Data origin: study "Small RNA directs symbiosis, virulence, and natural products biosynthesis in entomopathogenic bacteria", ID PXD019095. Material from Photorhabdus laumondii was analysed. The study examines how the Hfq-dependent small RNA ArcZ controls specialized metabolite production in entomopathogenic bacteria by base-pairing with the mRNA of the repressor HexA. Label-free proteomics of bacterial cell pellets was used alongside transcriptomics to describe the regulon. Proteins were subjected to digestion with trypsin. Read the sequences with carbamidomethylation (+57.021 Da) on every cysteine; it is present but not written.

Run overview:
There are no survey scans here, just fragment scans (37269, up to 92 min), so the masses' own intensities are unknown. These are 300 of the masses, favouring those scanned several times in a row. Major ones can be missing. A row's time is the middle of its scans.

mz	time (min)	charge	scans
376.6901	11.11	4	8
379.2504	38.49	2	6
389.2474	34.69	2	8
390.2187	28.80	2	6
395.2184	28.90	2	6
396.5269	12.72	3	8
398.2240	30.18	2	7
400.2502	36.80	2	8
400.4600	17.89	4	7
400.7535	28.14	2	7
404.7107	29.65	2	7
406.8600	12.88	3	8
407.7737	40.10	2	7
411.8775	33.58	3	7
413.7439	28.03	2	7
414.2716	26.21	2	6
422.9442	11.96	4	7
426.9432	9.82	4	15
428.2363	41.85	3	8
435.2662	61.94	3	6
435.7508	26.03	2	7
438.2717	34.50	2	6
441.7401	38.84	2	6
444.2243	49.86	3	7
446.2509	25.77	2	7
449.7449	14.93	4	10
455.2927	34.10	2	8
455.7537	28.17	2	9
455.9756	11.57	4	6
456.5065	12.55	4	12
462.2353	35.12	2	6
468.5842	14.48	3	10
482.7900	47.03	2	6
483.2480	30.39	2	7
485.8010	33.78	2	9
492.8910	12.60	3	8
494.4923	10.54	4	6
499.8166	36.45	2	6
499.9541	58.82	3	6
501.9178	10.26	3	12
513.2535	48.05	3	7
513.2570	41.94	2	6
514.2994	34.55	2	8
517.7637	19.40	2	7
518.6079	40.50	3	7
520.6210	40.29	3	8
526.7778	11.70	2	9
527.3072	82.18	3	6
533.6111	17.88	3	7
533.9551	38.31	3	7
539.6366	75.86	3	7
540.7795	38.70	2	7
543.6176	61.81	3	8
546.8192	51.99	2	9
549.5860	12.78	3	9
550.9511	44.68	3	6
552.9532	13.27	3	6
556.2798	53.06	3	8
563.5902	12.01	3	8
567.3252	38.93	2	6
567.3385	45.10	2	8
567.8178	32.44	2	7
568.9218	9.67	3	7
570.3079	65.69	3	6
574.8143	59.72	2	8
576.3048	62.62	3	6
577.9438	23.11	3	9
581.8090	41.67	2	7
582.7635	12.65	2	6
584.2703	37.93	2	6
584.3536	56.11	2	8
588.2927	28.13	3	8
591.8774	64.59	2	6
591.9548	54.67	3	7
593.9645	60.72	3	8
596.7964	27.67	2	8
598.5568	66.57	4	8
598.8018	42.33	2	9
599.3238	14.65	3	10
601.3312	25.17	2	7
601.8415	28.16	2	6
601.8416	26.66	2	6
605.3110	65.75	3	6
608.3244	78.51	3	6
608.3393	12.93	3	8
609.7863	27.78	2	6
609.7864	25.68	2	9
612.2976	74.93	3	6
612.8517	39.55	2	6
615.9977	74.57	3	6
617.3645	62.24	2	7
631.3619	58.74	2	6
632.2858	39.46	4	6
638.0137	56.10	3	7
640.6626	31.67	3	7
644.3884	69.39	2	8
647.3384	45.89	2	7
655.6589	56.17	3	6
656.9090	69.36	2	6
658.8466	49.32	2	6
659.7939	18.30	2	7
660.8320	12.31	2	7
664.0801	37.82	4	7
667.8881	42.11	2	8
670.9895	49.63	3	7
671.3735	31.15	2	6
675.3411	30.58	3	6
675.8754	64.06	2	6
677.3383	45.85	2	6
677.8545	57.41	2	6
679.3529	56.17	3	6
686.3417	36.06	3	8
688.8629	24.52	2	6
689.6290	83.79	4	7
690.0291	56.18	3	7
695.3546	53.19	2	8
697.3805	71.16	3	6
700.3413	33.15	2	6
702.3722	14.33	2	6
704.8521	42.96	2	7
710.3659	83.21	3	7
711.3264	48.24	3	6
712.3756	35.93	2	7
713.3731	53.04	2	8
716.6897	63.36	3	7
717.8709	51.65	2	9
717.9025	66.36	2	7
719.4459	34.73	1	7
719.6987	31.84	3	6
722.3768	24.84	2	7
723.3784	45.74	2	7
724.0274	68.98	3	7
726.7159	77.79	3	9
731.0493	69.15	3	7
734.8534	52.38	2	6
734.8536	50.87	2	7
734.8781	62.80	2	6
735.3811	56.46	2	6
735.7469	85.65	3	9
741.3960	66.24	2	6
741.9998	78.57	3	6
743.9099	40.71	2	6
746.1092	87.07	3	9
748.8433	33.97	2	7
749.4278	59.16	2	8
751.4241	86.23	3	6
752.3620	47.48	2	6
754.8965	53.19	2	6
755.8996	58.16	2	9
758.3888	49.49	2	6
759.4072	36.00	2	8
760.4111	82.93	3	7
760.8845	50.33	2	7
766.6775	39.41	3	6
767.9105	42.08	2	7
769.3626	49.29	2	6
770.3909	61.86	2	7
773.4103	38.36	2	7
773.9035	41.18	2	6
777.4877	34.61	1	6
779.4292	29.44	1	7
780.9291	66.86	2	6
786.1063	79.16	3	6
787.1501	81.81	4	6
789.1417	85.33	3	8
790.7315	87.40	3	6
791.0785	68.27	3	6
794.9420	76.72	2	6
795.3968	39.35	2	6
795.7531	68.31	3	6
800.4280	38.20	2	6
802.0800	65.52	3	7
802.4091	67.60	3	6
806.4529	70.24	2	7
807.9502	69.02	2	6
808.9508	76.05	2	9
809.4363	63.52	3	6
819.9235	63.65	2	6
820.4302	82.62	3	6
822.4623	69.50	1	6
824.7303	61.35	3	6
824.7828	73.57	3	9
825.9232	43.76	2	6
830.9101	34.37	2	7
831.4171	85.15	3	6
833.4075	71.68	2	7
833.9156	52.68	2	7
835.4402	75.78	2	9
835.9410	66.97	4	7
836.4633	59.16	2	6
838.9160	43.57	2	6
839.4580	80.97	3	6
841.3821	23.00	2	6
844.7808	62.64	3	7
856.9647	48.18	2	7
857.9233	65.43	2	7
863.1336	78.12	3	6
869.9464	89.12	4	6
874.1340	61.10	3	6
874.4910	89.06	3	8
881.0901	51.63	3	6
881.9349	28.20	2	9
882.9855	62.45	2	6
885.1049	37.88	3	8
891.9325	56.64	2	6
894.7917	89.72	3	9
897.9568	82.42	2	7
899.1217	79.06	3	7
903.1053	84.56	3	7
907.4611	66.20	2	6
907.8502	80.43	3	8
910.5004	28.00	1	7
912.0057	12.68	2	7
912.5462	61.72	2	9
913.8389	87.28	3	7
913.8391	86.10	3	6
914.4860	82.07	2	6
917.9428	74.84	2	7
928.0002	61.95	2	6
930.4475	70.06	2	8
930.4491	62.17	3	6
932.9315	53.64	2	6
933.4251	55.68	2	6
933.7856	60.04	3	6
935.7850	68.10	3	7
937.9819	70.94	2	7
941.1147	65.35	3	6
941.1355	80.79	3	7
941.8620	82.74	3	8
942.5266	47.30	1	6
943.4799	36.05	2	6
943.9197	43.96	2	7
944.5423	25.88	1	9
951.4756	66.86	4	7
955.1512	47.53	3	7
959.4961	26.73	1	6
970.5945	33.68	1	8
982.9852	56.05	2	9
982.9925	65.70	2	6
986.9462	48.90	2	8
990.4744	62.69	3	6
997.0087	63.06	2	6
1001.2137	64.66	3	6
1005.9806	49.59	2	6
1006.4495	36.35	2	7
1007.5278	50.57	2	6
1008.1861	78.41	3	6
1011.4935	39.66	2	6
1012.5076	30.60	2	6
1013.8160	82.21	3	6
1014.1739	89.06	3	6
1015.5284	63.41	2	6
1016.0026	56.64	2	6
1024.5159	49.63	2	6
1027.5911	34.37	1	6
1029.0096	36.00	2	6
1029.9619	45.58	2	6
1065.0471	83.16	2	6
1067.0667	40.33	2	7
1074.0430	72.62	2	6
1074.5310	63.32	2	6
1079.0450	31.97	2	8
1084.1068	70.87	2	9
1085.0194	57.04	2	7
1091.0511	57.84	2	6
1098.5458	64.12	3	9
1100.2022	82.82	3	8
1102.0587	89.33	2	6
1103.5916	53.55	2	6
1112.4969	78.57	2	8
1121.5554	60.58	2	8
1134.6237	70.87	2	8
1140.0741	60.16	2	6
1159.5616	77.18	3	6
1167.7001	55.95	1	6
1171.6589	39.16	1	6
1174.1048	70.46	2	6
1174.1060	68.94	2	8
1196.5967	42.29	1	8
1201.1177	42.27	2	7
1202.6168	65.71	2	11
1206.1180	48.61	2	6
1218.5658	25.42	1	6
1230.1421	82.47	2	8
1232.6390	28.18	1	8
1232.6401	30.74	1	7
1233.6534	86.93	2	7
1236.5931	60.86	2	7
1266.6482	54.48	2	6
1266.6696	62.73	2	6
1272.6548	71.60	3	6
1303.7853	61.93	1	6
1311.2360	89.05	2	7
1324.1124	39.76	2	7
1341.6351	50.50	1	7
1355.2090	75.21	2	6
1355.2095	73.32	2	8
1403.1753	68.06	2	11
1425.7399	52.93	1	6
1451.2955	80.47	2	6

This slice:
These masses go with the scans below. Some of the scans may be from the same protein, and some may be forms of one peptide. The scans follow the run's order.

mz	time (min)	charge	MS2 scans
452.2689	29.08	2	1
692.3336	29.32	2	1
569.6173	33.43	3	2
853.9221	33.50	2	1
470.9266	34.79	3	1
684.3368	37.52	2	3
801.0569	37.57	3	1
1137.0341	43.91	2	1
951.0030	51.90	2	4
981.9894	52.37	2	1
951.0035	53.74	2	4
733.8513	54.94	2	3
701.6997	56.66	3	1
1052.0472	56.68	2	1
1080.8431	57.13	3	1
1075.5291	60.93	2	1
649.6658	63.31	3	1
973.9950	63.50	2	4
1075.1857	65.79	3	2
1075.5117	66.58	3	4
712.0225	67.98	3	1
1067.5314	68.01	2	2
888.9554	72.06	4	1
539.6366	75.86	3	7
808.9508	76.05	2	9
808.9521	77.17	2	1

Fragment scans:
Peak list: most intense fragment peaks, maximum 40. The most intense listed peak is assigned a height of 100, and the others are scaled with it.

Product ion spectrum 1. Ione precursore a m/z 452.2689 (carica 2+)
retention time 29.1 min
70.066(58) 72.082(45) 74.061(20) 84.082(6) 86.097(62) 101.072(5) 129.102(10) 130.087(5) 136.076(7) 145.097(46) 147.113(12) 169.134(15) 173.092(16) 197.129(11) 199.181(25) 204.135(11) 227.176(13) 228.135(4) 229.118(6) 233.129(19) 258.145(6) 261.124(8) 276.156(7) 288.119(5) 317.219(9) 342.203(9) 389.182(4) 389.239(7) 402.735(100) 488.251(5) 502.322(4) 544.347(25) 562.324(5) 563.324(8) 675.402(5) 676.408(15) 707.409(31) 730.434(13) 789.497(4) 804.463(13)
Ions assigned:
70.066  imm(P)
72.082  imm(V)
84.082  imm(K-17)
86.097  imm(L/I)
129.102  y1-18
130.087  y1-17
136.076  imm(Y)
147.113  y1
169.134  a2
197.129  b2
204.135  y2
228.135  int. GAV
233.129  int. PY-28
261.124  int. PY
317.219  y3
389.182  int. PYGA
402.735  y8(2+)
488.251  b5
544.347  y6
707.409  y7
804.463  y8
Interpretation: VPYGAVLGK (prob. 0.99)

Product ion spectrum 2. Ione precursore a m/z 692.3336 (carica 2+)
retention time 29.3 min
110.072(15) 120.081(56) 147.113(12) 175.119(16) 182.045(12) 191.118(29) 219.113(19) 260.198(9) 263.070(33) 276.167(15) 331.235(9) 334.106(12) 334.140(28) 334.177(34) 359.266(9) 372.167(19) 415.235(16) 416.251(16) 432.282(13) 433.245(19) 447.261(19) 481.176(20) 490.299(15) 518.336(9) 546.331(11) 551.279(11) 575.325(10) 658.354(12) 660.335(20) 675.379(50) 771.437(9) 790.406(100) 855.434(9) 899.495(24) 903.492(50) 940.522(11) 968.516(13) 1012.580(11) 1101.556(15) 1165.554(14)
Ions assigned:
120.081  imm(F)
175.119  y1
191.118  a2
219.113  b2
263.070  int. DM[Oxidation]
276.167  y2
334.106  int. ADM[Oxidation]
334.140  b3
481.176  b4
490.299  y4
658.354  y6-17
660.335  prec-64(2+)
675.379  y6
790.406  y7
903.492  y8
1101.556  y10-64
1165.554  y10
Interpretation: FADM[Oxidation]IDGQTITR (prob. 0.99)

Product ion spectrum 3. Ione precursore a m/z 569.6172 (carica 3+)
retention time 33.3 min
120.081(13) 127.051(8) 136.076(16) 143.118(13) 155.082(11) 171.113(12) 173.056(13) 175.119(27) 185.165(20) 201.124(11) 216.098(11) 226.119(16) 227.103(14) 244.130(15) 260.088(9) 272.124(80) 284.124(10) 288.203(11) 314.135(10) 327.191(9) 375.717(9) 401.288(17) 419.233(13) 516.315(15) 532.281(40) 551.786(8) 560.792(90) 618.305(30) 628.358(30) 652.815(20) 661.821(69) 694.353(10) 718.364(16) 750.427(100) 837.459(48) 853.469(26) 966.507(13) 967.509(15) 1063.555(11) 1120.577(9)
Ions assigned:
155.082  int. GP
173.056  b2
175.119  y1
201.124  int. IS
227.103  int. PE
244.130  a3
260.088  int. SDG
272.124  b3
284.124  int. GPE
288.203  y2
314.135  int. PES
327.191  y5(2+)
375.717  y6(2+)
401.288  y3
419.233  y7(2+)
516.315  y4
532.281  y9(2+)
551.786  y10-18(2+)
560.792  y10(2+)
618.305  y11(2+)
652.815  y12-18(2+)
661.821  y12(2+)
718.364  y13(2+)
750.427  y6
837.459  y7
966.507  y8
967.509  y8 13C
1063.555  y9
1120.577  y10
Interpretation: GDVISDGPESPHDILR (prob. 0.99)

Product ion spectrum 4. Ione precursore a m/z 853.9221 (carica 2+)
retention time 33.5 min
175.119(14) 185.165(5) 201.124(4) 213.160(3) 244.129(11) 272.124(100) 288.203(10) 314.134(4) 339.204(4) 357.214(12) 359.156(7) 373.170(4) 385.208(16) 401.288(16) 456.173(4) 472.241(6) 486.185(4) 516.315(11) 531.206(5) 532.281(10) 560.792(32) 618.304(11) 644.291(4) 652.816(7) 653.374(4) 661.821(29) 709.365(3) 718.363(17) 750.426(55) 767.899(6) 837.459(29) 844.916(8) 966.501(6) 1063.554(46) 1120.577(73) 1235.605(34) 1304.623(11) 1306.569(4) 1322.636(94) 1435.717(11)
The same neutral mass as scan 3, in a different charge state and at about the same time. Recurring here: scan 3's y8, y9, y9(2+), y10, y10(2+), y11(2+), y12(2+) and y13(2+).
Ions assigned:
175.119  y1
185.165  int. VI-28
201.124  int. IS
213.160  int. VI
244.129  a3
272.124  b3
288.203  y2
314.134  int. PES
357.214  a4
373.170  int. ISDG
385.208  b4
401.288  y3
472.241  b5
516.315  y4
532.281  y9(2+)
560.792  y10(2+)
618.304  y11(2+)
644.291  b7
652.816  y12-18(2+)
653.374  y5
661.821  y12(2+)
709.365  y13-18(2+)
718.363  y13(2+)
750.426  y6
767.899  y14(2+)
837.459  y7
844.916  prec-18(2+)
966.501  y8
1063.554  y9
1120.577  y10
1235.605  y11
1304.623  y12-18
1322.636  y12
1435.717  y13
Interpretation: GDVISDGPESPHDILR (prob. 0.99)

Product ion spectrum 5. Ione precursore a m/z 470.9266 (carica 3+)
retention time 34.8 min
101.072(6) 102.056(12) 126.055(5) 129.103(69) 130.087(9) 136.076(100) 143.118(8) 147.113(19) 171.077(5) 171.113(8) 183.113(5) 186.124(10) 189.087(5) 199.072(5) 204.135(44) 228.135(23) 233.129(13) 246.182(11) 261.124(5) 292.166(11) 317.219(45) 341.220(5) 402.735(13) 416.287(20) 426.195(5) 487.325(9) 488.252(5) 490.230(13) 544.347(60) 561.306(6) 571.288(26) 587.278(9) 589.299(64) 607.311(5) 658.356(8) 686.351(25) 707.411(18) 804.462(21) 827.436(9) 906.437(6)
Relative to scan 1, the neutral mass is about 507.23 Da heavier. Shared peaks include scan 1's y1, y2, y3, y6, y7, y8 and y8(2+).
Ions assigned:
102.056  a1
129.103  y1-18
130.087  y1-17
136.076  imm(Y)
143.118  int. AV-28
147.113  y1
171.113  int. AV
186.124  y2-18
189.087  a2
199.072  b2-18
204.135  y2
228.135  int. GAV
233.129  int. PY-28
261.124  int. PY
292.166  int. YK
317.219  y3
341.220  int. GAVL
402.735  y8(2+)
416.287  y4
487.325  y5
488.252  int. PYGAV
490.230  b4-18
544.347  y6
589.299  b5-18
607.311  b5
686.351  b6-18
707.411  y7
804.462  y8
906.437  b8-18
Interpretation: ESYKVPYGAVLGK (prob. 0.99)

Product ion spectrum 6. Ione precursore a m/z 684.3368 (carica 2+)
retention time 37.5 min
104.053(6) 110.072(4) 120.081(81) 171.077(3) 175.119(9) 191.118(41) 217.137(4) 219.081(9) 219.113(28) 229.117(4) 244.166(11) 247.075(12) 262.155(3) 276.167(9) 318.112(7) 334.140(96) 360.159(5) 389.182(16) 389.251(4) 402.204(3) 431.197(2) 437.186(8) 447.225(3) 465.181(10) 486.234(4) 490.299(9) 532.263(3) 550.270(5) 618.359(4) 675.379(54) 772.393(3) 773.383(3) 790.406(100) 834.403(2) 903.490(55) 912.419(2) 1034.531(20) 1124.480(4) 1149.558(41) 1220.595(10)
Relative to scan 2, this peptide measures about 15.99 Da lighter. Recurring here: scan 2's b2, b3, y1, y2, y4, y6, y7 and y8. Moved by the same mass: that scan's b4 to 465.181, y10 to 1149.558.
Ions assigned:
104.053  imm(M)
120.081  imm(F)
175.119  y1
191.118  a2
219.081  int. DM-28
219.113  b2
229.117  int. ID
247.075  int. DM
276.167  y2
318.112  int. ADM
334.140  b3
360.159  int. DMI
389.251  y3
431.197  int. ADMI
437.186  a4
465.181  b4
490.299  y4
618.359  y5
675.379  y6
772.393  y7-18
773.383  y7-17
790.406  y7
903.490  y8
1034.531  y9
1149.558  y10
1220.595  y11
Interpretation: FADMIDGQTITR (prob. 0.99)

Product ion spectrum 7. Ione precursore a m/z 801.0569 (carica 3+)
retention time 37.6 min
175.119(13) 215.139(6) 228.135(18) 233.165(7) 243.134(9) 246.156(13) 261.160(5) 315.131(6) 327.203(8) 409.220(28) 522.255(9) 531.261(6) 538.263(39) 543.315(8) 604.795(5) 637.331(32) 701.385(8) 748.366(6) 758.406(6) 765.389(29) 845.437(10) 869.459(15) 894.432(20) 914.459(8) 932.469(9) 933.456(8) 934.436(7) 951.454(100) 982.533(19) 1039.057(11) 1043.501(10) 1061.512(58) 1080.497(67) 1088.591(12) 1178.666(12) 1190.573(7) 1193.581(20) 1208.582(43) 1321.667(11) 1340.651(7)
Ions assigned:
175.119  y1
215.139  int. TI
233.165  int. FL-28
243.134  int. IE
246.156  y2
261.160  int. FL
315.131  int. GEQ
409.220  y3
522.255  b11-18(2+)
531.261  b11(2+)
538.263  y4
543.315  b5
604.795  b12(2+)
637.331  y5
701.385  b7
748.366  y6-17
758.406  b8
765.389  y6
845.437  b9
894.432  y7
914.459  b10-18
932.469  b10
934.436  y8-17
951.454  y8
1043.501  b11-18
1061.512  b11
1080.497  y9
1190.573  b12-18
1193.581  y10
1208.582  b12
1321.667  b13
1340.651  y11
Interpretation: KATIESAGSSEFLEGEQVEYAR (prob. 0.99)
Another precursor seems to contribute: VQVLADEVDKQPVLGGTGIAHTR (3+, m/z 801.77): b2 228.135, b3 327.203, y9 869.459, y10 982.533, y12 1178.666

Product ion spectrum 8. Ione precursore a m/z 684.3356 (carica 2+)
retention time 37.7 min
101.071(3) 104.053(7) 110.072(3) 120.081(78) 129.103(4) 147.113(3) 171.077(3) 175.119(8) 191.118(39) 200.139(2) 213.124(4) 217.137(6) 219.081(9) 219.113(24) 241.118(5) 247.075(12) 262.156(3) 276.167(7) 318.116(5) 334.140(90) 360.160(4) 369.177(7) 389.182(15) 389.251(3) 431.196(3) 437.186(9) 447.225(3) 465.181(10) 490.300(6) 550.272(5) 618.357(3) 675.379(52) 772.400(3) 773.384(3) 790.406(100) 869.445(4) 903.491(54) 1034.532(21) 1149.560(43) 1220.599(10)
The same precursor as scan 6 and at about the same time. Recurring here: scan 6's y4, y5, y6, y7, y8, y9, y10 and y11.
Ions assigned:
101.071  imm(Q)
104.053  imm(M)
120.081  imm(F)
175.119  y1
191.118  a2
219.081  int. DM-28
219.113  b2
247.075  int. DM
276.167  y2
318.116  int. ADM
334.140  b3
360.160  int. DMI
389.251  y3
431.196  int. ADMI
437.186  a4
465.181  b4
490.300  y4
618.357  y5
675.379  y6
772.400  y7-18
773.384  y7-17
790.406  y7
903.491  y8
1034.532  y9
1149.560  y10
1220.599  y11
Interpretation: FADMIDGQTITR (prob. 0.99)

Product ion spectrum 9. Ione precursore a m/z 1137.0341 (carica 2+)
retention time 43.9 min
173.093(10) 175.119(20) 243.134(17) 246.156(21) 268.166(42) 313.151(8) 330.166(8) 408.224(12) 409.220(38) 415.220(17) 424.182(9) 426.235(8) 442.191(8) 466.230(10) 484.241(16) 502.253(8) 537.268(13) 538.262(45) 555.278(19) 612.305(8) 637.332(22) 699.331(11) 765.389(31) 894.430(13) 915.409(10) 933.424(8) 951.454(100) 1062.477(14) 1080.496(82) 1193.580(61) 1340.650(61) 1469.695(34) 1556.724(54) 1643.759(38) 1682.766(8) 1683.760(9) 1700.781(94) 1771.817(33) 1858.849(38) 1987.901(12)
Against scan 7, this peptide measures about 128.10 Da lighter. Shared peaks include that scan's y2, y3, y4, y5, y6, y7, y8 and y11. Shifted by that mass: scan 7's b5 to 415.220 (b4 here), b11 to 933.424 (b10 here), b12 to 1080.496 (b11 here), b13 to 1193.580 (b12 here).
Ions assigned:
173.093  b2
175.119  y1
243.134  int. IE
246.156  y2
268.166  b3-18
330.166  int. IES
409.220  y3
415.220  b4
484.241  b5-18
502.253  b5
538.262  y4
555.278  b6-18
612.305  b7-18
637.332  y5
699.331  b8-18
765.389  y6
894.430  y7
915.409  b10-18
933.424  b10
951.454  y8
1062.477  b11-18
1080.496  b11
1193.580  b12
1340.650  y11
1469.695  y12
1556.724  y13
1643.759  y14
1682.766  y15-18
1683.760  y15-17
1700.781  y15
1771.817  y16
1858.849  y17
1987.901  y18
Interpretation: ATIESAGSSEFLEGEQVEYAR (prob. 0.99)

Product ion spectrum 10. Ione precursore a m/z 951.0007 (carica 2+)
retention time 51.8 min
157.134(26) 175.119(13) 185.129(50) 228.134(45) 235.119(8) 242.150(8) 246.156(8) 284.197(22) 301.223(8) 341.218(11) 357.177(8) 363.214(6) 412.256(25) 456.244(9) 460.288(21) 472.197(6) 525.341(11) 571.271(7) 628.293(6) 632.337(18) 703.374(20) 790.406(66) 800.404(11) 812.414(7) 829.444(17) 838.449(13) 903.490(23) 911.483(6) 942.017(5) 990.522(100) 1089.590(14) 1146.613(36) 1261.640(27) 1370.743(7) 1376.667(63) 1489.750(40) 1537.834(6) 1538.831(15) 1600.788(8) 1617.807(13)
Ions assigned:
157.134  a2
175.119  y1
185.129  b2
228.134  int. VQ
242.150  int. QL
246.156  y2
284.197  b3
341.218  int. IVQ
357.177  int. QLD
412.256  b4
456.244  int. VQLD
460.288  y4
472.197  int. QLDD
525.341  b5
632.337  y6
703.374  y7
790.406  y8
800.404  y16-18(2+)
812.414  b8
903.490  y9
911.483  b9
990.522  y10
1089.590  y11
1146.613  y12
1261.640  y13
1376.667  y14
1489.750  y15
1600.788  y16-17
1617.807  y16
Interpretation: AIVQLDDGVSISAGDTLAR (prob. 0.99)

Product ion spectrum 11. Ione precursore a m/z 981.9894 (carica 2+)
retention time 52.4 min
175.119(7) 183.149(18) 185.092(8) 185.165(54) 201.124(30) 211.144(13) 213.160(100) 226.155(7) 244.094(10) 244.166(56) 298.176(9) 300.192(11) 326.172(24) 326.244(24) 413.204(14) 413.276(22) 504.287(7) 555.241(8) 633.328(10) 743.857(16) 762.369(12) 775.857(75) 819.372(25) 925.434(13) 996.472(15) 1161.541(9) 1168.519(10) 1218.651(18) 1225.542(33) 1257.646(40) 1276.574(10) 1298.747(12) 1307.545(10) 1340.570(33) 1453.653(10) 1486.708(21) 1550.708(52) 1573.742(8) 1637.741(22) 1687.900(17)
Ions assigned:
183.149  int. PL-28
185.092  int. SP
185.165  a2
201.124  int. IS
211.144  int. PL
213.160  b2
226.155  y2-18
244.094  int. GDA
244.166  y2
298.176  int. ISP
300.192  int. VIS
326.172  int. PLD
326.244  b3
413.204  int. SPLD
413.276  b4
504.287  y4
555.241  int. PLDGGD
633.328  y5
743.857  y14-64(2+)
762.369  y6
775.857  y14(2+)
819.372  y15(2+)
925.434  y7
996.472  y8
1161.541  y11-64
1168.519  y10
1225.542  y11
1276.574  y12-64
1340.570  y12
1453.653  y13
1486.708  y14-64
1550.708  y14
1573.742  y15-64
1637.741  y15
Interpretation: LVISPLDGGDAYEEM[Oxidation]IPK (prob. 0.99)

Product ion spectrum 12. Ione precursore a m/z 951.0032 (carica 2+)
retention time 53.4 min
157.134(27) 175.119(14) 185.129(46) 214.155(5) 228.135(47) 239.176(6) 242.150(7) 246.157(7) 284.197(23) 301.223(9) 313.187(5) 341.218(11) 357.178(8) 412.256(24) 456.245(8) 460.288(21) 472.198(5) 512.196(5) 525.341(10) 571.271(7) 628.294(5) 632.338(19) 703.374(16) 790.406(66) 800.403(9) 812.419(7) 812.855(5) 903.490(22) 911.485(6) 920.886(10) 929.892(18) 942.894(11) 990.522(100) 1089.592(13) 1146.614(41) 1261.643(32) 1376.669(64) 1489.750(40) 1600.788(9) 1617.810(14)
The same precursor as scan 10, but 2 min later. Recurring here: scan 10's y9, y10, y11, y12, y13, y14, y15 and y16.
Ions assigned:
157.134  a2
175.119  y1
185.129  b2
214.155  int. QL-28
228.135  int. VQ
242.150  int. QL
246.157  y2
284.197  b3
341.218  int. IVQ
357.178  int. QLD
412.256  b4
456.245  int. VQLD
460.288  y4
472.198  int. QLDD
525.341  b5
632.338  y6
703.374  y7
790.406  y8
800.403  y16-18(2+)
812.419  b8
903.490  y9
911.485  b9
990.522  y10
1089.592  y11
1146.614  y12
1261.643  y13
1376.669  y14
1489.750  y15
1600.788  y16-17
1617.810  y16
Interpretation: AIVQLDDGVSISAGDTLAR (prob. 0.99)

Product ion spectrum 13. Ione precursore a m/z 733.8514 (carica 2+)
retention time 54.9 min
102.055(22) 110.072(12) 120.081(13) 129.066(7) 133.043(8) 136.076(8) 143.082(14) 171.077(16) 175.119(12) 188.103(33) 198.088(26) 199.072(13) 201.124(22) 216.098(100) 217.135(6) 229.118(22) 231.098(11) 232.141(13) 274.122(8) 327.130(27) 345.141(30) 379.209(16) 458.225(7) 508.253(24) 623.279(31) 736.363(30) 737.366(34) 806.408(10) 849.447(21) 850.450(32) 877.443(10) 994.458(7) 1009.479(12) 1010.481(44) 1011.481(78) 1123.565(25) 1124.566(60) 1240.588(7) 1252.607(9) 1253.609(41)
Ions assigned:
102.055  imm(E)
120.081  imm(F)
133.043  imm(C(cam))
175.119  y1
188.103  a2
198.088  b2-18
199.072  b2-17
201.124  int. ID-28
216.098  b2
229.118  int. ID
231.098  int. TE
232.141  y2
274.122  int. LC
327.130  b3-18
345.141  b3
379.209  y3
458.225  b4
508.253  y4
623.279  y5
736.363  y6
849.447  y7
1009.479  y8
Interpretation: NTELCLIDEFGR (prob. 0.99)

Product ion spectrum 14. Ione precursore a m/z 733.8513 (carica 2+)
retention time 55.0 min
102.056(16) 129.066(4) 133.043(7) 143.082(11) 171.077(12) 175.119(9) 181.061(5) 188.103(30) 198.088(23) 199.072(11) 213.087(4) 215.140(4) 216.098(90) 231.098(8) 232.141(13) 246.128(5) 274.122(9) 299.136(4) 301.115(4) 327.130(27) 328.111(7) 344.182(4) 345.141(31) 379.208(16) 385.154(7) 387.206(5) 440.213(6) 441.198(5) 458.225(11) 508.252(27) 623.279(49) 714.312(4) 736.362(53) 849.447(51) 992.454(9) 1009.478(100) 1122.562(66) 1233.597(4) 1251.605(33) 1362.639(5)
Same precursor as scan 13 and at about the same time. Recurring here: that scan's y1, y2, y3, y4, y5, y6, y7 and y8.
Ions assigned:
102.056  imm(E)
133.043  imm(C(cam))
175.119  y1
188.103  a2
198.088  b2-18
199.072  b2-17
213.087  int. TE-18
216.098  b2
231.098  int. TE
232.141  y2
246.128  int. LC-28
274.122  int. LC
327.130  b3-18
328.111  b3-17
344.182  int. TEL
345.141  b3
379.208  y3
387.206  int. LCL
440.213  b4-18
441.198  b4-17
458.225  b4
508.252  y4
623.279  y5
714.312  b6-17
736.362  y6
849.447  y7
992.454  y8-17
1009.478  y8
1122.562  y9
1233.597  y10-18
1251.605  y10
Interpretation: NTELCLIDEFGR (prob. 0.99)

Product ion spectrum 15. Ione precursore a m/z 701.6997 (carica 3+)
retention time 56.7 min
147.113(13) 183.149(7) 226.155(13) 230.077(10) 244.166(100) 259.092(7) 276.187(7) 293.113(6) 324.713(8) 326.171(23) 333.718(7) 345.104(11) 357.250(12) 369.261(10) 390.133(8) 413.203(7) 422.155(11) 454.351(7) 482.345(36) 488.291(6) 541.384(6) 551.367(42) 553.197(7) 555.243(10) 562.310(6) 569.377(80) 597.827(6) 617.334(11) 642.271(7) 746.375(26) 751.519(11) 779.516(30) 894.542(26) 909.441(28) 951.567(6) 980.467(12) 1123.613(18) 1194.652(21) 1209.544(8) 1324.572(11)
Ions assigned:
147.113  y1
226.155  y2-18
230.077  int. DGG
244.166  y2
259.092  int. EE
276.187  b5-18(2+)
293.113  int. YE
324.713  b6-18(2+)
326.171  int. PLD
333.718  b6(2+)
345.104  int. DGGD
357.250  y3
369.261  b3
390.133  int. EEM
413.203  int. SPLD
422.155  int. YEE
454.351  a4
482.345  b4
488.291  y4
541.384  a5
551.367  b5-18
553.197  int. YEEM
555.243  int. PLDGGD
562.310  b11(2+)
569.377  b5
597.827  b12(2+)
617.334  y5
746.375  y6
751.519  a7
779.516  b7
894.542  b8
909.441  y7
951.567  b9
980.467  y8
1123.613  b11
1194.652  b12
1209.544  y11
1324.572  y12
Interpretation: RLVISPLDGGDAYEEMIPK (prob. 0.99)

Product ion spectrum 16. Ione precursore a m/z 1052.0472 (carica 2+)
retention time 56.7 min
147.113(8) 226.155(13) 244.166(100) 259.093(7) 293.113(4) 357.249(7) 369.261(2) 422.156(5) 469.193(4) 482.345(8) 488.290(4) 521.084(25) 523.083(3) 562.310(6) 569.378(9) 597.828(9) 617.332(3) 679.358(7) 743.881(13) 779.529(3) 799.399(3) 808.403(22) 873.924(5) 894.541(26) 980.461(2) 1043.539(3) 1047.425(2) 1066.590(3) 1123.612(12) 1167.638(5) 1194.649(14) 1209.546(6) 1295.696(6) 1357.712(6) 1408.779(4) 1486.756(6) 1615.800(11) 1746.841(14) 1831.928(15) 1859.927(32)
Same neutral mass as scan 15, in a different charge state and at about the same time. The peaks in common include that scan's b12, b12(2+), y1, y2, y3, y4, y5 and y11.
Ions assigned:
147.113  y1
226.155  y2-18
244.166  y2
259.093  int. EE
293.113  int. YE
357.249  y3
369.261  b3
422.156  int. YEE
482.345  b4
488.290  y4
562.310  b11(2+)
569.378  b5
597.828  b12(2+)
617.332  y5
679.358  b13(2+)
743.881  b14(2+)
799.399  b15-18(2+)
808.403  b15(2+)
873.924  b16(2+)
894.541  b8
1043.539  prec-17(2+)
1123.612  b11
1194.649  b12
1209.546  y11
1357.712  b13
1486.756  b14
1615.800  b15
1746.841  b16
1831.928  a17
1859.927  b17
Interpretation: RLVISPLDGGDAYEEMIPK (prob. 0.99)

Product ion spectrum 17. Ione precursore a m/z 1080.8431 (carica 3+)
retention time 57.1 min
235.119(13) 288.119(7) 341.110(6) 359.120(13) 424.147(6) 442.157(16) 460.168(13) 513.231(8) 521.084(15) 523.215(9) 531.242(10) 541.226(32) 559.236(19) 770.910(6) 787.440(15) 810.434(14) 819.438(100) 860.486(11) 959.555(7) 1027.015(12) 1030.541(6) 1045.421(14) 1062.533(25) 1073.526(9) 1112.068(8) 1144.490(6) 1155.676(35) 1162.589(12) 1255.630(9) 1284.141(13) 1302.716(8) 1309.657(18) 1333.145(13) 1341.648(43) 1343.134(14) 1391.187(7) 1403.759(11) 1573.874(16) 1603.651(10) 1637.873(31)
Ions assigned:
235.119  int. PH
288.119  int. GET
341.110  b4-18
359.120  b4
442.157  b5-18
460.168  b5
531.242  a6
541.226  b6-18
559.236  b6
770.910  y14(2+)
787.440  y15-64(2+)
810.434  y15-18(2+)
819.438  y15(2+)
860.486  y8
959.555  y9
1027.015  y18(2+)
1030.541  y19-64(2+)
1062.533  y19(2+)
1112.068  y20(2+)
1155.676  y11
1162.589  y21(2+)
1255.630  y23(2+)
1284.141  y24(2+)
1302.716  y12
1309.657  y25-64(2+)
1333.145  y25-17(2+)
1341.648  y25(2+)
1391.187  y26(2+)
1403.759  y13
1573.874  y15-64
1603.651  b16
1637.873  y15
Interpretation: GDGETVN[Deamidated]GGETVANWDPHTM[Oxidation]PVVSEVSGIIR (prob. 0.99)

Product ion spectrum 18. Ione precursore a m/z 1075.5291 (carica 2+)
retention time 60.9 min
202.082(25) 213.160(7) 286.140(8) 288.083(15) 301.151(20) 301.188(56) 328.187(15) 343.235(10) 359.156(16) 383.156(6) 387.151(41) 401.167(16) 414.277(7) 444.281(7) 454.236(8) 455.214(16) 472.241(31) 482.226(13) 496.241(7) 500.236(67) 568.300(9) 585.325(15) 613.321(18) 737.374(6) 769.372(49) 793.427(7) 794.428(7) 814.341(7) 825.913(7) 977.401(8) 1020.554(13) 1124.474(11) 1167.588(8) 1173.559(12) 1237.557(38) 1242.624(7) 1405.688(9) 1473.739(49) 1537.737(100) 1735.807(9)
Ions assigned:
213.160  int. VL
288.083  b3
301.188  y3
328.187  int. DVL
359.156  a4
387.151  b4
472.241  a5
482.226  b5-18
500.236  b5
585.325  a6
613.321  b6
737.374  y14-64(2+)
769.372  y14(2+)
825.913  y15(2+)
1020.554  y9
1167.588  y10
1473.739  y14-64
1537.737  y14
Interpretation: GDDVLIPGTDM[Oxidation]PAQYFLPGK (prob. 0.90)
Another precursor seems to contribute: SNVLDSQYADYVWYTPVK (2+, m/z 1074.52): b2 202.082, b3 301.151, y3 343.235, y4 444.281, y6 793.427

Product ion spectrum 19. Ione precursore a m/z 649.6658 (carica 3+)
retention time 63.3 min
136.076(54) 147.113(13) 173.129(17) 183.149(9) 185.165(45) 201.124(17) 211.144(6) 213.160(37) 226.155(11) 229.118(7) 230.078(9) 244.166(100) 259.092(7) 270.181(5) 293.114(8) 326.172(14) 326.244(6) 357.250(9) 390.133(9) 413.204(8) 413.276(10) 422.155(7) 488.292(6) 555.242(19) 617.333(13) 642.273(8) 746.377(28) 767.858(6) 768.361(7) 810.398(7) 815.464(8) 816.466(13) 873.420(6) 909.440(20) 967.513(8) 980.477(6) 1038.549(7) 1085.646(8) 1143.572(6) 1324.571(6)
Compared with scan 11, this peptide measures about 15.99 Da lighter. Recurring here: that scan's b2, b3, b4 and y2. Shifted by that mass: that scan's y4 to 488.292, y5 to 617.333, y6 to 746.377, y7 to 909.440, y8 to 980.477.
Ions assigned:
136.076  imm(Y)
147.113  y1
173.129  int. IS-28
183.149  int. PL-28
185.165  a2
201.124  int. IS
211.144  int. PL
213.160  b2
226.155  y2-18
229.118  int. LD
230.078  int. DGG
244.166  y2
259.092  int. EE
293.114  int. YE
326.172  int. PLD
326.244  b3
357.250  y3
390.133  int. EEM
413.204  int. SPLD
413.276  b4
422.155  int. YEE
488.292  y4
555.242  int. PLDGGD
617.333  y5
746.377  y6
767.858  y14(2+)
768.361  y14(2+) 13C
909.440  y7
967.513  b10
980.477  y8
1038.549  b11
1324.571  y12
Interpretation: LVISPLDGGDAYEEMIPK (prob. 0.99)

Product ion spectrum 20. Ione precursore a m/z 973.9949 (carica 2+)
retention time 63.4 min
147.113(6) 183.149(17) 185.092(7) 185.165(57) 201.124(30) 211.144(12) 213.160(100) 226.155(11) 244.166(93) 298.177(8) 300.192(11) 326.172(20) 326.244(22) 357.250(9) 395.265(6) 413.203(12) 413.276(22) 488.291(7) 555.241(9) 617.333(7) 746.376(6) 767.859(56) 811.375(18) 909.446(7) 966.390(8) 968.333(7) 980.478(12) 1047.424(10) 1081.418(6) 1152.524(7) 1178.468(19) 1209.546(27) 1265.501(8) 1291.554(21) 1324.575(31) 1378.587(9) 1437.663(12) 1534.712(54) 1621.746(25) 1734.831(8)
The same neutral mass as scan 19, in a different charge state and at about the same time. The peaks in common include that scan's y3, y4, y5, y6, y7, y8, y12 and y14(2+).
Ions assigned:
147.113  y1
183.149  int. PL-28
185.092  int. SP
185.165  a2
201.124  int. IS
211.144  int. PL
213.160  b2
226.155  y2-18
244.166  y2
298.177  int. ISP
300.192  int. VIS
326.172  int. PLD
326.244  b3
357.250  y3
395.265  b4-18
413.203  int. SPLD
413.276  b4
488.291  y4
555.241  int. PLDGGD
617.333  y5
746.376  y6
767.859  y14(2+)
811.375  y15(2+)
909.446  y7
980.478  y8
1152.524  y10
1209.546  y11
1324.575  y12
1437.663  y13
1534.712  y14
1621.746  y15
1734.831  y16
Interpretation: LVISPLDGGDAYEEMIPK (prob. 0.99)

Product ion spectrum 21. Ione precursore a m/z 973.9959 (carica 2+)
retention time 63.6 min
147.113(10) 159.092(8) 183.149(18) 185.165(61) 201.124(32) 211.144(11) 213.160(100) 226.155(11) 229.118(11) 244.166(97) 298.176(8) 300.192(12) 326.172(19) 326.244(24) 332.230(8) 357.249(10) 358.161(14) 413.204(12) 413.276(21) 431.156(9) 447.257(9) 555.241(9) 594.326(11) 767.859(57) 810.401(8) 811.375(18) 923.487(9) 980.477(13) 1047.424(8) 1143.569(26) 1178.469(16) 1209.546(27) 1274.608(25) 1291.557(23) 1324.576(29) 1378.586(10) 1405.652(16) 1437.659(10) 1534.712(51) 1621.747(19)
Same neutral mass as scan 19, at another charge and at about the same time. Shared peaks include scan 19's b3, b4, y1, y2, y3, y8, y12 and y14(2+).
Ions assigned:
147.113  y1
183.149  int. PL-28
185.165  a2
201.124  int. IS
211.144  int. PL
213.160  b2
226.155  y2-18
244.166  y2
298.176  int. ISP
300.192  int. VIS
326.172  int. PLD
326.244  b3
357.249  y3
413.204  int. SPLD
413.276  b4
555.241  int. PLDGGD
767.859  y14(2+)
811.375  y15(2+)
980.477  y8
1209.546  y11
1324.576  y12
1437.659  y13
1534.712  y14
1621.747  y15
Interpretation: LVISPLDGGDAYEEMIPK (prob. 0.99)
Another precursor seems to contribute: IDEWMMGYLTDFDGKK (2+, m/z 974.95): b2 229.118, y3 332.230, b3 358.161, y4 447.257, y5 594.326, y7 810.401, y8 923.487, y10 1143.569, y11 1274.608, y12 1405.652

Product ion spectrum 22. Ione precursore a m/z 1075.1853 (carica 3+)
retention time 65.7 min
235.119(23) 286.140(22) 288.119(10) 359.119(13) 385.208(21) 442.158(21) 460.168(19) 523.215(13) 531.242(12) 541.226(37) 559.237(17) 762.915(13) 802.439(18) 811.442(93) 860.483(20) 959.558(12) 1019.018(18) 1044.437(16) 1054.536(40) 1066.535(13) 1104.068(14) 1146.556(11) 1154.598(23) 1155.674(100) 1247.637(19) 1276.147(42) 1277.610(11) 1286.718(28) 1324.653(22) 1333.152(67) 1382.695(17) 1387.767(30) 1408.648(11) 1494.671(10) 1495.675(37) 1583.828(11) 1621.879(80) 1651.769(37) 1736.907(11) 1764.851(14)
Compared with scan 17, the neutral mass is about 16.97 Da lighter. Shared peaks include that scan's b4, b5, b6, y8, y9 and y11. Shifted by that mass, divided by the ion's charge: that scan's y25(2+) to 1333.152, y26(2+) to 1382.695.
Ions assigned:
235.119  int. PH
288.119  int. GET
359.119  b4
442.158  b5-18
460.168  b5
531.242  a6
541.226  b6-18
559.237  b6
762.915  y14(2+)
802.439  y15-18(2+)
811.442  y15(2+)
860.483  y8
959.558  y9
1019.018  y18(2+)
1054.536  y19(2+)
1104.068  y20(2+)
1154.598  y21(2+)
1155.674  y11
1247.637  y23(2+)
1276.147  y24(2+)
1286.718  y12
1324.653  y25-17(2+)
1333.152  y25(2+)
1382.695  y26(2+)
1387.767  y13
1621.879  y15
1736.907  y16
Interpretation: GDGETVNGGETVANWDPHTMPVVSEVSGIIR (prob. 0.99)

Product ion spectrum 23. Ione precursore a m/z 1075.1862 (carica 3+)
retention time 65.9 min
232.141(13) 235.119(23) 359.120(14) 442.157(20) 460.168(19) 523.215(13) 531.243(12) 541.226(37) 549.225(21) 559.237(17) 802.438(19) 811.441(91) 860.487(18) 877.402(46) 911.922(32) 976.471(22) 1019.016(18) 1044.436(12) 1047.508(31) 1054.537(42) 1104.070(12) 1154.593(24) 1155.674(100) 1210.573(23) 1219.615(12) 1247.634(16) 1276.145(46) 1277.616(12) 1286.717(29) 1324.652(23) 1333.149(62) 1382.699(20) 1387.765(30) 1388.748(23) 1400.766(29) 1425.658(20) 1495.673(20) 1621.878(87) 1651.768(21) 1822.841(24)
Same precursor as scan 22 and at about the same time. Shared peaks include scan 22's y18(2+), y19(2+), y20(2+), y21(2+), y23(2+), y24(2+), y25(2+) and y26(2+).
Ions assigned:
235.119  int. PH
359.120  b4
442.157  b5-18
460.168  b5
531.243  a6
541.226  b6-18
559.237  b6
802.438  y15-18(2+)
811.441  y15(2+)
860.487  y8
1019.016  y18(2+)
1054.537  y19(2+)
1104.070  y20(2+)
1154.593  y21(2+)
1155.674  y11
1247.634  y23(2+)
1276.145  y24(2+)
1286.717  y12
1324.652  y25-17(2+)
1333.149  y25(2+)
1382.699  y26(2+)
1387.765  y13
1388.748  y13 13C
1621.878  y15
Interpretation: GDGETVNGGETVANWDPHTMPVVSEVSGIIR (prob. 0.90)

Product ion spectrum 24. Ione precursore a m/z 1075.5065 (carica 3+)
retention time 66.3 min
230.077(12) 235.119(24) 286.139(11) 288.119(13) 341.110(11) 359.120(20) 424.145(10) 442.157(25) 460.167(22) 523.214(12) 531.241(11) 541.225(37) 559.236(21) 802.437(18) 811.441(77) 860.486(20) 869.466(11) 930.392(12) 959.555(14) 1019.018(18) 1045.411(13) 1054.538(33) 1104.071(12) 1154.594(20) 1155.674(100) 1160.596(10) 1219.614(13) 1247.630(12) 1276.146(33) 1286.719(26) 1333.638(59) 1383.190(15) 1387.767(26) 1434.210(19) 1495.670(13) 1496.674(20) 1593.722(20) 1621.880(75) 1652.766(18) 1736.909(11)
Compared with scan 23, the neutral mass is about 0.96 Da heavier. Recurring here: scan 23's y15, y15(2+), y18(2+), y19(2+), y20(2+), y21(2+), y23(2+) and y24(2+). Moved by the same mass, divided by the ion's charge: scan 23's y25(2+) to 1333.638, y26(2+) to 1383.190.
Ions assigned:
230.077  b3
235.119  int. PH
288.119  int. GET
341.110  b4-18
359.120  b4
442.157  b5-18
460.167  b5
531.241  a6
541.225  b6-18
559.236  b6
802.437  y15-18(2+)
811.441  y15(2+)
860.486  y8
959.555  y9
1019.018  y18(2+)
1054.538  y19(2+)
1104.071  y20(2+)
1154.594  y21(2+)
1155.674  y11
1247.630  y23(2+)
1276.146  y24(2+)
1286.719  y12
1333.638  y25(2+)
1383.190  y26(2+)
1387.767  y13
1621.880  y15
1736.909  y16
Interpretation: GDGETVN[Deamidated]GGETVANWDPHTMPVVSEVSGIIR (prob. 0.99)

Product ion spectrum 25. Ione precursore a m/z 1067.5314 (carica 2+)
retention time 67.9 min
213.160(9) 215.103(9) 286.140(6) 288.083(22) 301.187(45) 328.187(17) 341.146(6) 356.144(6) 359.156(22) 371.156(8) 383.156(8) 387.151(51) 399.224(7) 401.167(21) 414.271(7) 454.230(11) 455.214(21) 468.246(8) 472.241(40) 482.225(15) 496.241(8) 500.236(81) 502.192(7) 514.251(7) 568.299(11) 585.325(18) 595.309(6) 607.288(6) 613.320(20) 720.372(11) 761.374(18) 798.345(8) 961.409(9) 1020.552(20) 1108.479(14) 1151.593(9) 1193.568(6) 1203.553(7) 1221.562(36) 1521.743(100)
Relative to scan 18, this peptide measures about 16.00 Da lighter. Shared peaks include that scan's b3, b4, b5, b6, y3 and y9. Moved by the same mass, divided by the ion's charge: that scan's y10 to 1151.593, y14 to 1521.743, y14(2+) to 761.374.
Ions assigned:
213.160  int. VL
215.103  int. DV
288.083  b3
301.187  y3
328.187  int. DVL
359.156  a4
371.156  int. PGTD
387.151  b4
414.271  y4
472.241  a5
482.225  b5-18
500.236  b5
502.192  int. PGTDM
585.325  a6
595.309  b6-18
607.288  int. PAQYF
613.320  b6
720.372  int. PAQYFL
761.374  y14(2+)
1020.552  y9
1151.593  y10
1521.743  y14
Interpretation: GDDVLIPGTDMPAQYFLPGK (prob. 0.90)

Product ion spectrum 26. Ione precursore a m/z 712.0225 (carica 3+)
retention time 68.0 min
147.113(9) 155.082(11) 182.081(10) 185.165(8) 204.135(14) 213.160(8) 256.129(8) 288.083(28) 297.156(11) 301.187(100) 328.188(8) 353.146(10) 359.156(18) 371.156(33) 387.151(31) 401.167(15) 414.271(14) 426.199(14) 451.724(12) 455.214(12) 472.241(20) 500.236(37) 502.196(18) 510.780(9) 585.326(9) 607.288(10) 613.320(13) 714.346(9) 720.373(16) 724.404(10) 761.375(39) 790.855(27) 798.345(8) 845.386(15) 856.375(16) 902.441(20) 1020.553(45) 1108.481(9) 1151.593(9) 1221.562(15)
The same neutral mass as scan 25, at another charge and at about the same time. Recurring here: scan 25's b4, b5, b6, y3, y4, y9, y10 and y14(2+).
Ions assigned:
147.113  y1
155.082  int. PG
185.165  int. VL-28
204.135  y2
213.160  int. VL
256.129  int. PGT
288.083  b3
297.156  int. PAQ
301.187  y3
328.188  int. DVL
359.156  a4
371.156  int. PGTD
387.151  b4
414.271  y4
472.241  a5
500.236  b5
502.196  int. PGTDM
510.780  y9(2+)
585.326  a6
607.288  int. PAQYF
613.320  b6
720.373  int. PAQYFL
724.404  y6
761.375  y14(2+)
1020.553  y9
1151.593  y10
Interpretation: GDDVLIPGTDMPAQYFLPGK (prob. 0.99)

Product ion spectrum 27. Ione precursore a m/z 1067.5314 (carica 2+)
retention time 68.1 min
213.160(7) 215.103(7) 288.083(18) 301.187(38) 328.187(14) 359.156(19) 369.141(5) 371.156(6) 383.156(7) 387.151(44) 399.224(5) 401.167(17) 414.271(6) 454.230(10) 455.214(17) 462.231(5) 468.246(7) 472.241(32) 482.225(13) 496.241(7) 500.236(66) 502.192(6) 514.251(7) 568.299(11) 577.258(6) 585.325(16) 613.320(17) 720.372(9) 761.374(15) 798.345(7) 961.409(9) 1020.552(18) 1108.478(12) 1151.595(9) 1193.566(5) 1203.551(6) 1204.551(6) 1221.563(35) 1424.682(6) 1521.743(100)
The same precursor as scan 25 and at about the same time. The peaks in common include that scan's b5, b6, y3, y4, y9, y10, y14 and y14(2+).
Ions assigned:
213.160  int. VL
215.103  int. DV
288.083  b3
301.187  y3
328.187  int. DVL
359.156  a4
369.141  b4-18
371.156  int. PGTD
387.151  b4
414.271  y4
472.241  a5
482.225  b5-18
500.236  b5
502.192  int. PGTDM
585.325  a6
613.320  b6
720.372  int. PAQYFL
761.374  y14(2+)
1020.552  y9
1151.595  y10
1424.682  y13
1521.743  y14
Interpretation: GDDVLIPGTDMPAQYFLPGK (prob. 0.90)

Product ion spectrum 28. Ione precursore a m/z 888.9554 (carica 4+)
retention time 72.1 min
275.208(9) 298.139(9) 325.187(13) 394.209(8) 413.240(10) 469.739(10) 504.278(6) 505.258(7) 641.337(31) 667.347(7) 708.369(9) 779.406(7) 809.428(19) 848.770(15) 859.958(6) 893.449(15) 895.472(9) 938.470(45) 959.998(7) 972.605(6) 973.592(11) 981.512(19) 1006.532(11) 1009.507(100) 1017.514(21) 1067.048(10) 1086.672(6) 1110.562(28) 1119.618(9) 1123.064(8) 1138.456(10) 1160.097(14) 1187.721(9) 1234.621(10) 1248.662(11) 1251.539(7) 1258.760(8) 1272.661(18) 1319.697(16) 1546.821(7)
Ions assigned:
275.208  y2
298.139  int. EPA
325.187  int. PQV
469.739  b8(2+)
504.278  y5
505.258  b9(2+)
641.337  b5
667.347  b12(2+)
708.369  y7
779.406  y8
809.428  b7
848.770  y25(3+)
859.958  y17(2+)
893.449  y9
895.472  y18(2+)
938.470  b8
959.998  y19(2+)
981.512  a9
1006.532  y10
1009.507  b9
1017.514  y20(2+)
1067.048  y21(2+)
1110.562  y22(2+)
1119.618  y11
1160.097  y23(2+)
1234.621  b11
1248.662  y12
1272.661  y25(2+)
1319.697  y13
1546.821  y15
Interpretation: RQLNEPAEAPQVSVDEATANLAELLNAGFGGDKK (prob. 0.99)

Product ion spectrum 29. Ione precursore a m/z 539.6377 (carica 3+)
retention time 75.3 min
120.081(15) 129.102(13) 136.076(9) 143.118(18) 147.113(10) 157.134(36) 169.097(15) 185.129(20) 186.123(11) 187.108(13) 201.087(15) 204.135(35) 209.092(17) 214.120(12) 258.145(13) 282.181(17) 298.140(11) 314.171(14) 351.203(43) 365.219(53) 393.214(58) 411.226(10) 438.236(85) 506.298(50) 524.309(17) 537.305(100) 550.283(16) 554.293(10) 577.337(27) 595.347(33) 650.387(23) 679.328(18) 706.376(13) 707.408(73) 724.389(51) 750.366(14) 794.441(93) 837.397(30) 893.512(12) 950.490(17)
Ions assigned:
120.081  imm(F)
129.102  y1-18
147.113  y1
157.134  int. AI-28
169.097  int. PA
185.129  int. AI
186.123  y2-18
187.108  y2-17
201.087  int. AE
204.135  y2
209.092  b2-18
258.145  int. SGI
282.181  int. PAI
298.140  b3
314.171  int. LAE
351.203  y3
393.214  b4-18
411.226  b4
438.236  y4
506.298  b5-18
524.309  b5
537.305  y5
577.337  b6-18
595.347  b6
650.387  y6
706.376  b7-18
707.408  y7
724.389  b7
794.441  y8
893.512  y9
Interpretation: EPAILAEVSGIVSFGK (prob. 0.99)
Another precursor seems to contribute: VNPGSVILSAEMMLR (3+, m/z 539.62): b2 214.120, y4 550.283, b6 554.293, y5 679.328, y6 750.366, y7 837.397, y8 950.490

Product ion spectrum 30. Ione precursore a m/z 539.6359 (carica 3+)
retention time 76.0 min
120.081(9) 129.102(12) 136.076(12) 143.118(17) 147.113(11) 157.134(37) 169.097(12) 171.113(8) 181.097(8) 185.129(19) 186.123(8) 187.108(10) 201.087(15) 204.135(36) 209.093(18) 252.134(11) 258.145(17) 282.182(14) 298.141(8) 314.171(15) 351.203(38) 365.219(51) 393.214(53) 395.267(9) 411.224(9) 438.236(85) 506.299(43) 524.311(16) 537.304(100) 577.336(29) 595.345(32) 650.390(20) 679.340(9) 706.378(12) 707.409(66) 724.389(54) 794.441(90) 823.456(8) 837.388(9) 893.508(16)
The same precursor as scan 29. Shared peaks include that scan's y2, y3, y4, y5, y6, y7, y8 and y9.
Ions assigned:
120.081  imm(F)
129.102  y1-18
143.118  int. GI-28
147.113  y1
157.134  int. AI-28
169.097  int. PA
171.113  int. GI
185.129  int. AI
186.123  y2-18
187.108  y2-17
201.087  int. AE
204.135  y2
209.093  b2-18
258.145  int. SGI
282.182  int. PAI
298.141  b3
314.171  int. LAE
351.203  y3
393.214  b4-18
395.267  int. PAIL
411.224  b4
438.236  y4
506.299  b5-18
524.311  b5
537.304  y5
577.336  b6-18
595.345  b6
650.390  y6
706.378  b7-18
707.409  y7
724.389  b7
794.441  y8
823.456  b8
893.508  y9
Interpretation: EPAILAEVSGIVSFGK (prob. 0.99)

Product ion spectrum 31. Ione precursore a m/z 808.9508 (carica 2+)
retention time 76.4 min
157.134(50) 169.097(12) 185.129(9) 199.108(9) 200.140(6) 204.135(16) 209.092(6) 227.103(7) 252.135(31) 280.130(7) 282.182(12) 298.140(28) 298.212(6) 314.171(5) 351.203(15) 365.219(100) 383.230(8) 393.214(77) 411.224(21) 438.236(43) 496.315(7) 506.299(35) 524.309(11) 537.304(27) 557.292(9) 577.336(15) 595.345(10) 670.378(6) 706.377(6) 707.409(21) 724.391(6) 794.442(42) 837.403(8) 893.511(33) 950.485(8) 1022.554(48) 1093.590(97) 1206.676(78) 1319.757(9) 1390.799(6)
Same neutral mass as scan 30, in a different charge state and at about the same time. The peaks in common include that scan's b7, y2, y3, y4, y5, y7, y8 and y9.
Ions assigned:
157.134  int. AI-28
169.097  int. PA
185.129  int. AI
199.108  a2
204.135  y2
209.092  b2-18
227.103  b2
280.130  b3-18
282.182  int. PAI
298.140  b3
298.212  int. AIL
314.171  int. LAE
351.203  y3
383.230  a4
393.214  b4-18
411.224  b4
438.236  y4
496.315  a5
506.299  b5-18
524.309  b5
537.304  y5
577.336  b6-18
595.345  b6
706.377  b7-18
707.409  y7
724.391  b7
794.442  y8
893.511  y9
1022.554  y10
1093.590  y11
1206.676  y12
1319.757  y13
1390.799  y14
Interpretation: EPAILAEVSGIVSFGK (prob. 0.99)

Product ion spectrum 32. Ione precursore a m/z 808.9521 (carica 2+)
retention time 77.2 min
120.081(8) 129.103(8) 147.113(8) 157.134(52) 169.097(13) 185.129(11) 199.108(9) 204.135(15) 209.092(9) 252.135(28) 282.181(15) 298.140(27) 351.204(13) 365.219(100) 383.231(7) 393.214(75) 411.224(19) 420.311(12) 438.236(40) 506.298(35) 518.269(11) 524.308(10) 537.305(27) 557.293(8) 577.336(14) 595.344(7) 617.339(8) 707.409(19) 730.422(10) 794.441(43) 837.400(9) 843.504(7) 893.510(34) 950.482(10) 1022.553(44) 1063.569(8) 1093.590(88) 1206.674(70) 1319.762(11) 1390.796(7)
The same neutral mass as scan 29, in a different charge state, but 2 min later. The peaks in common include scan 29's y1, y2, y3, y4, y5, y7, y8 and y9.
Ions assigned:
120.081  imm(F)
129.103  y1-18
147.113  y1
157.134  int. AI-28
169.097  int. PA
185.129  int. AI
199.108  a2
204.135  y2
209.092  b2-18
282.181  int. PAI
298.140  b3
351.204  y3
383.231  a4
393.214  b4-18
411.224  b4
438.236  y4
506.298  b5-18
524.308  b5
537.305  y5
577.336  b6-18
595.344  b6
707.409  y7
794.441  y8
893.510  y9
1022.553  y10
1093.590  y11
1206.674  y12
1319.762  y13
1390.796  y14
Interpretation: EPAILAEVSGIVSFGK (prob. 0.99)

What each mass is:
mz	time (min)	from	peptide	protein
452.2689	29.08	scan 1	VPYGAVLGK	rpoC
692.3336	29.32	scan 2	FADM[Oxidation]IDGQTITR	rpoC
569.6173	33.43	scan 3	GDVISDGPESPHDILR	rpoC
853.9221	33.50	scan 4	GDVISDGPESPHDILR	rpoC
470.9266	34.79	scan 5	ESYKVPYGAVLGK	rpoC
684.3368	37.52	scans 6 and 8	FADMIDGQTITR	rpoC
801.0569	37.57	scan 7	KATIESAGSSEFLEGEQVEYAR	rpoC
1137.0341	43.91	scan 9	ATIESAGSSEFLEGEQVEYAR	rpoC
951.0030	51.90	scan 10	AIVQLDDGVSISAGDTLAR	rpoC
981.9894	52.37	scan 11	LVISPLDGGDAYEEM[Oxidation]IPK	rpoC
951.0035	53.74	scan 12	AIVQLDDGVSISAGDTLAR	rpoC
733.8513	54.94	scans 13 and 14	NTELCLIDEFGR	rpoC
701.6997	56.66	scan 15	RLVISPLDGGDAYEEMIPK	rpoC
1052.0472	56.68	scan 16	RLVISPLDGGDAYEEMIPK	rpoC
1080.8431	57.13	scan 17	GDGETVN[Deamidated]GGETVANWDPHTM[Oxidation]PVVSEVSGIIR	rpoC
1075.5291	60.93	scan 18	GDDVLIPGTDM[Oxidation]PAQYFLPGK	rpoC
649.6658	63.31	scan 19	LVISPLDGGDAYEEMIPK	rpoC
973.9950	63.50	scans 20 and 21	LVISPLDGGDAYEEMIPK	rpoC
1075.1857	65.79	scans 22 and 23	GDGETVNGGETVANWDPHTMPVVSEVSGIIR	rpoC
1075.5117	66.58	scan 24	GDGETVN[Deamidated]GGETVANWDPHTMPVVSEVSGIIR	rpoC
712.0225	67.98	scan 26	GDDVLIPGTDMPAQYFLPGK	rpoC
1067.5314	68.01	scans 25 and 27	GDDVLIPGTDMPAQYFLPGK	rpoC
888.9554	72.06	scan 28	RQLNEPAEAPQVSVDEATANLAELLNAGFGGDKK	rpoC
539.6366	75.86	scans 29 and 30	EPAILAEVSGIVSFGK	rpoC
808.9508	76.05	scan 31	EPAILAEVSGIVSFGK	rpoC
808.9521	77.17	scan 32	EPAILAEVSGIVSFGK	rpoC

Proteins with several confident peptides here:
- Scans 1, 2, 3, 4, 5, 6, 7, 8, 9, 10, 11, 12, 13, 14, 15, 16, 17, 18, 19, 20, 21, 22, 23, 24, 25, 26, 27, 28, 29, 30, 31 and 32: 14 peptides of DNA-directed RNA polymerase subunit beta' (rpoC, Q7N9A3). These scans cover residues 979-990, 993-1048, 1085-1123, 1152-1167, 1174-1192, 1207-1222, 1263-1284 and 1373-1406 of its 1406 residues.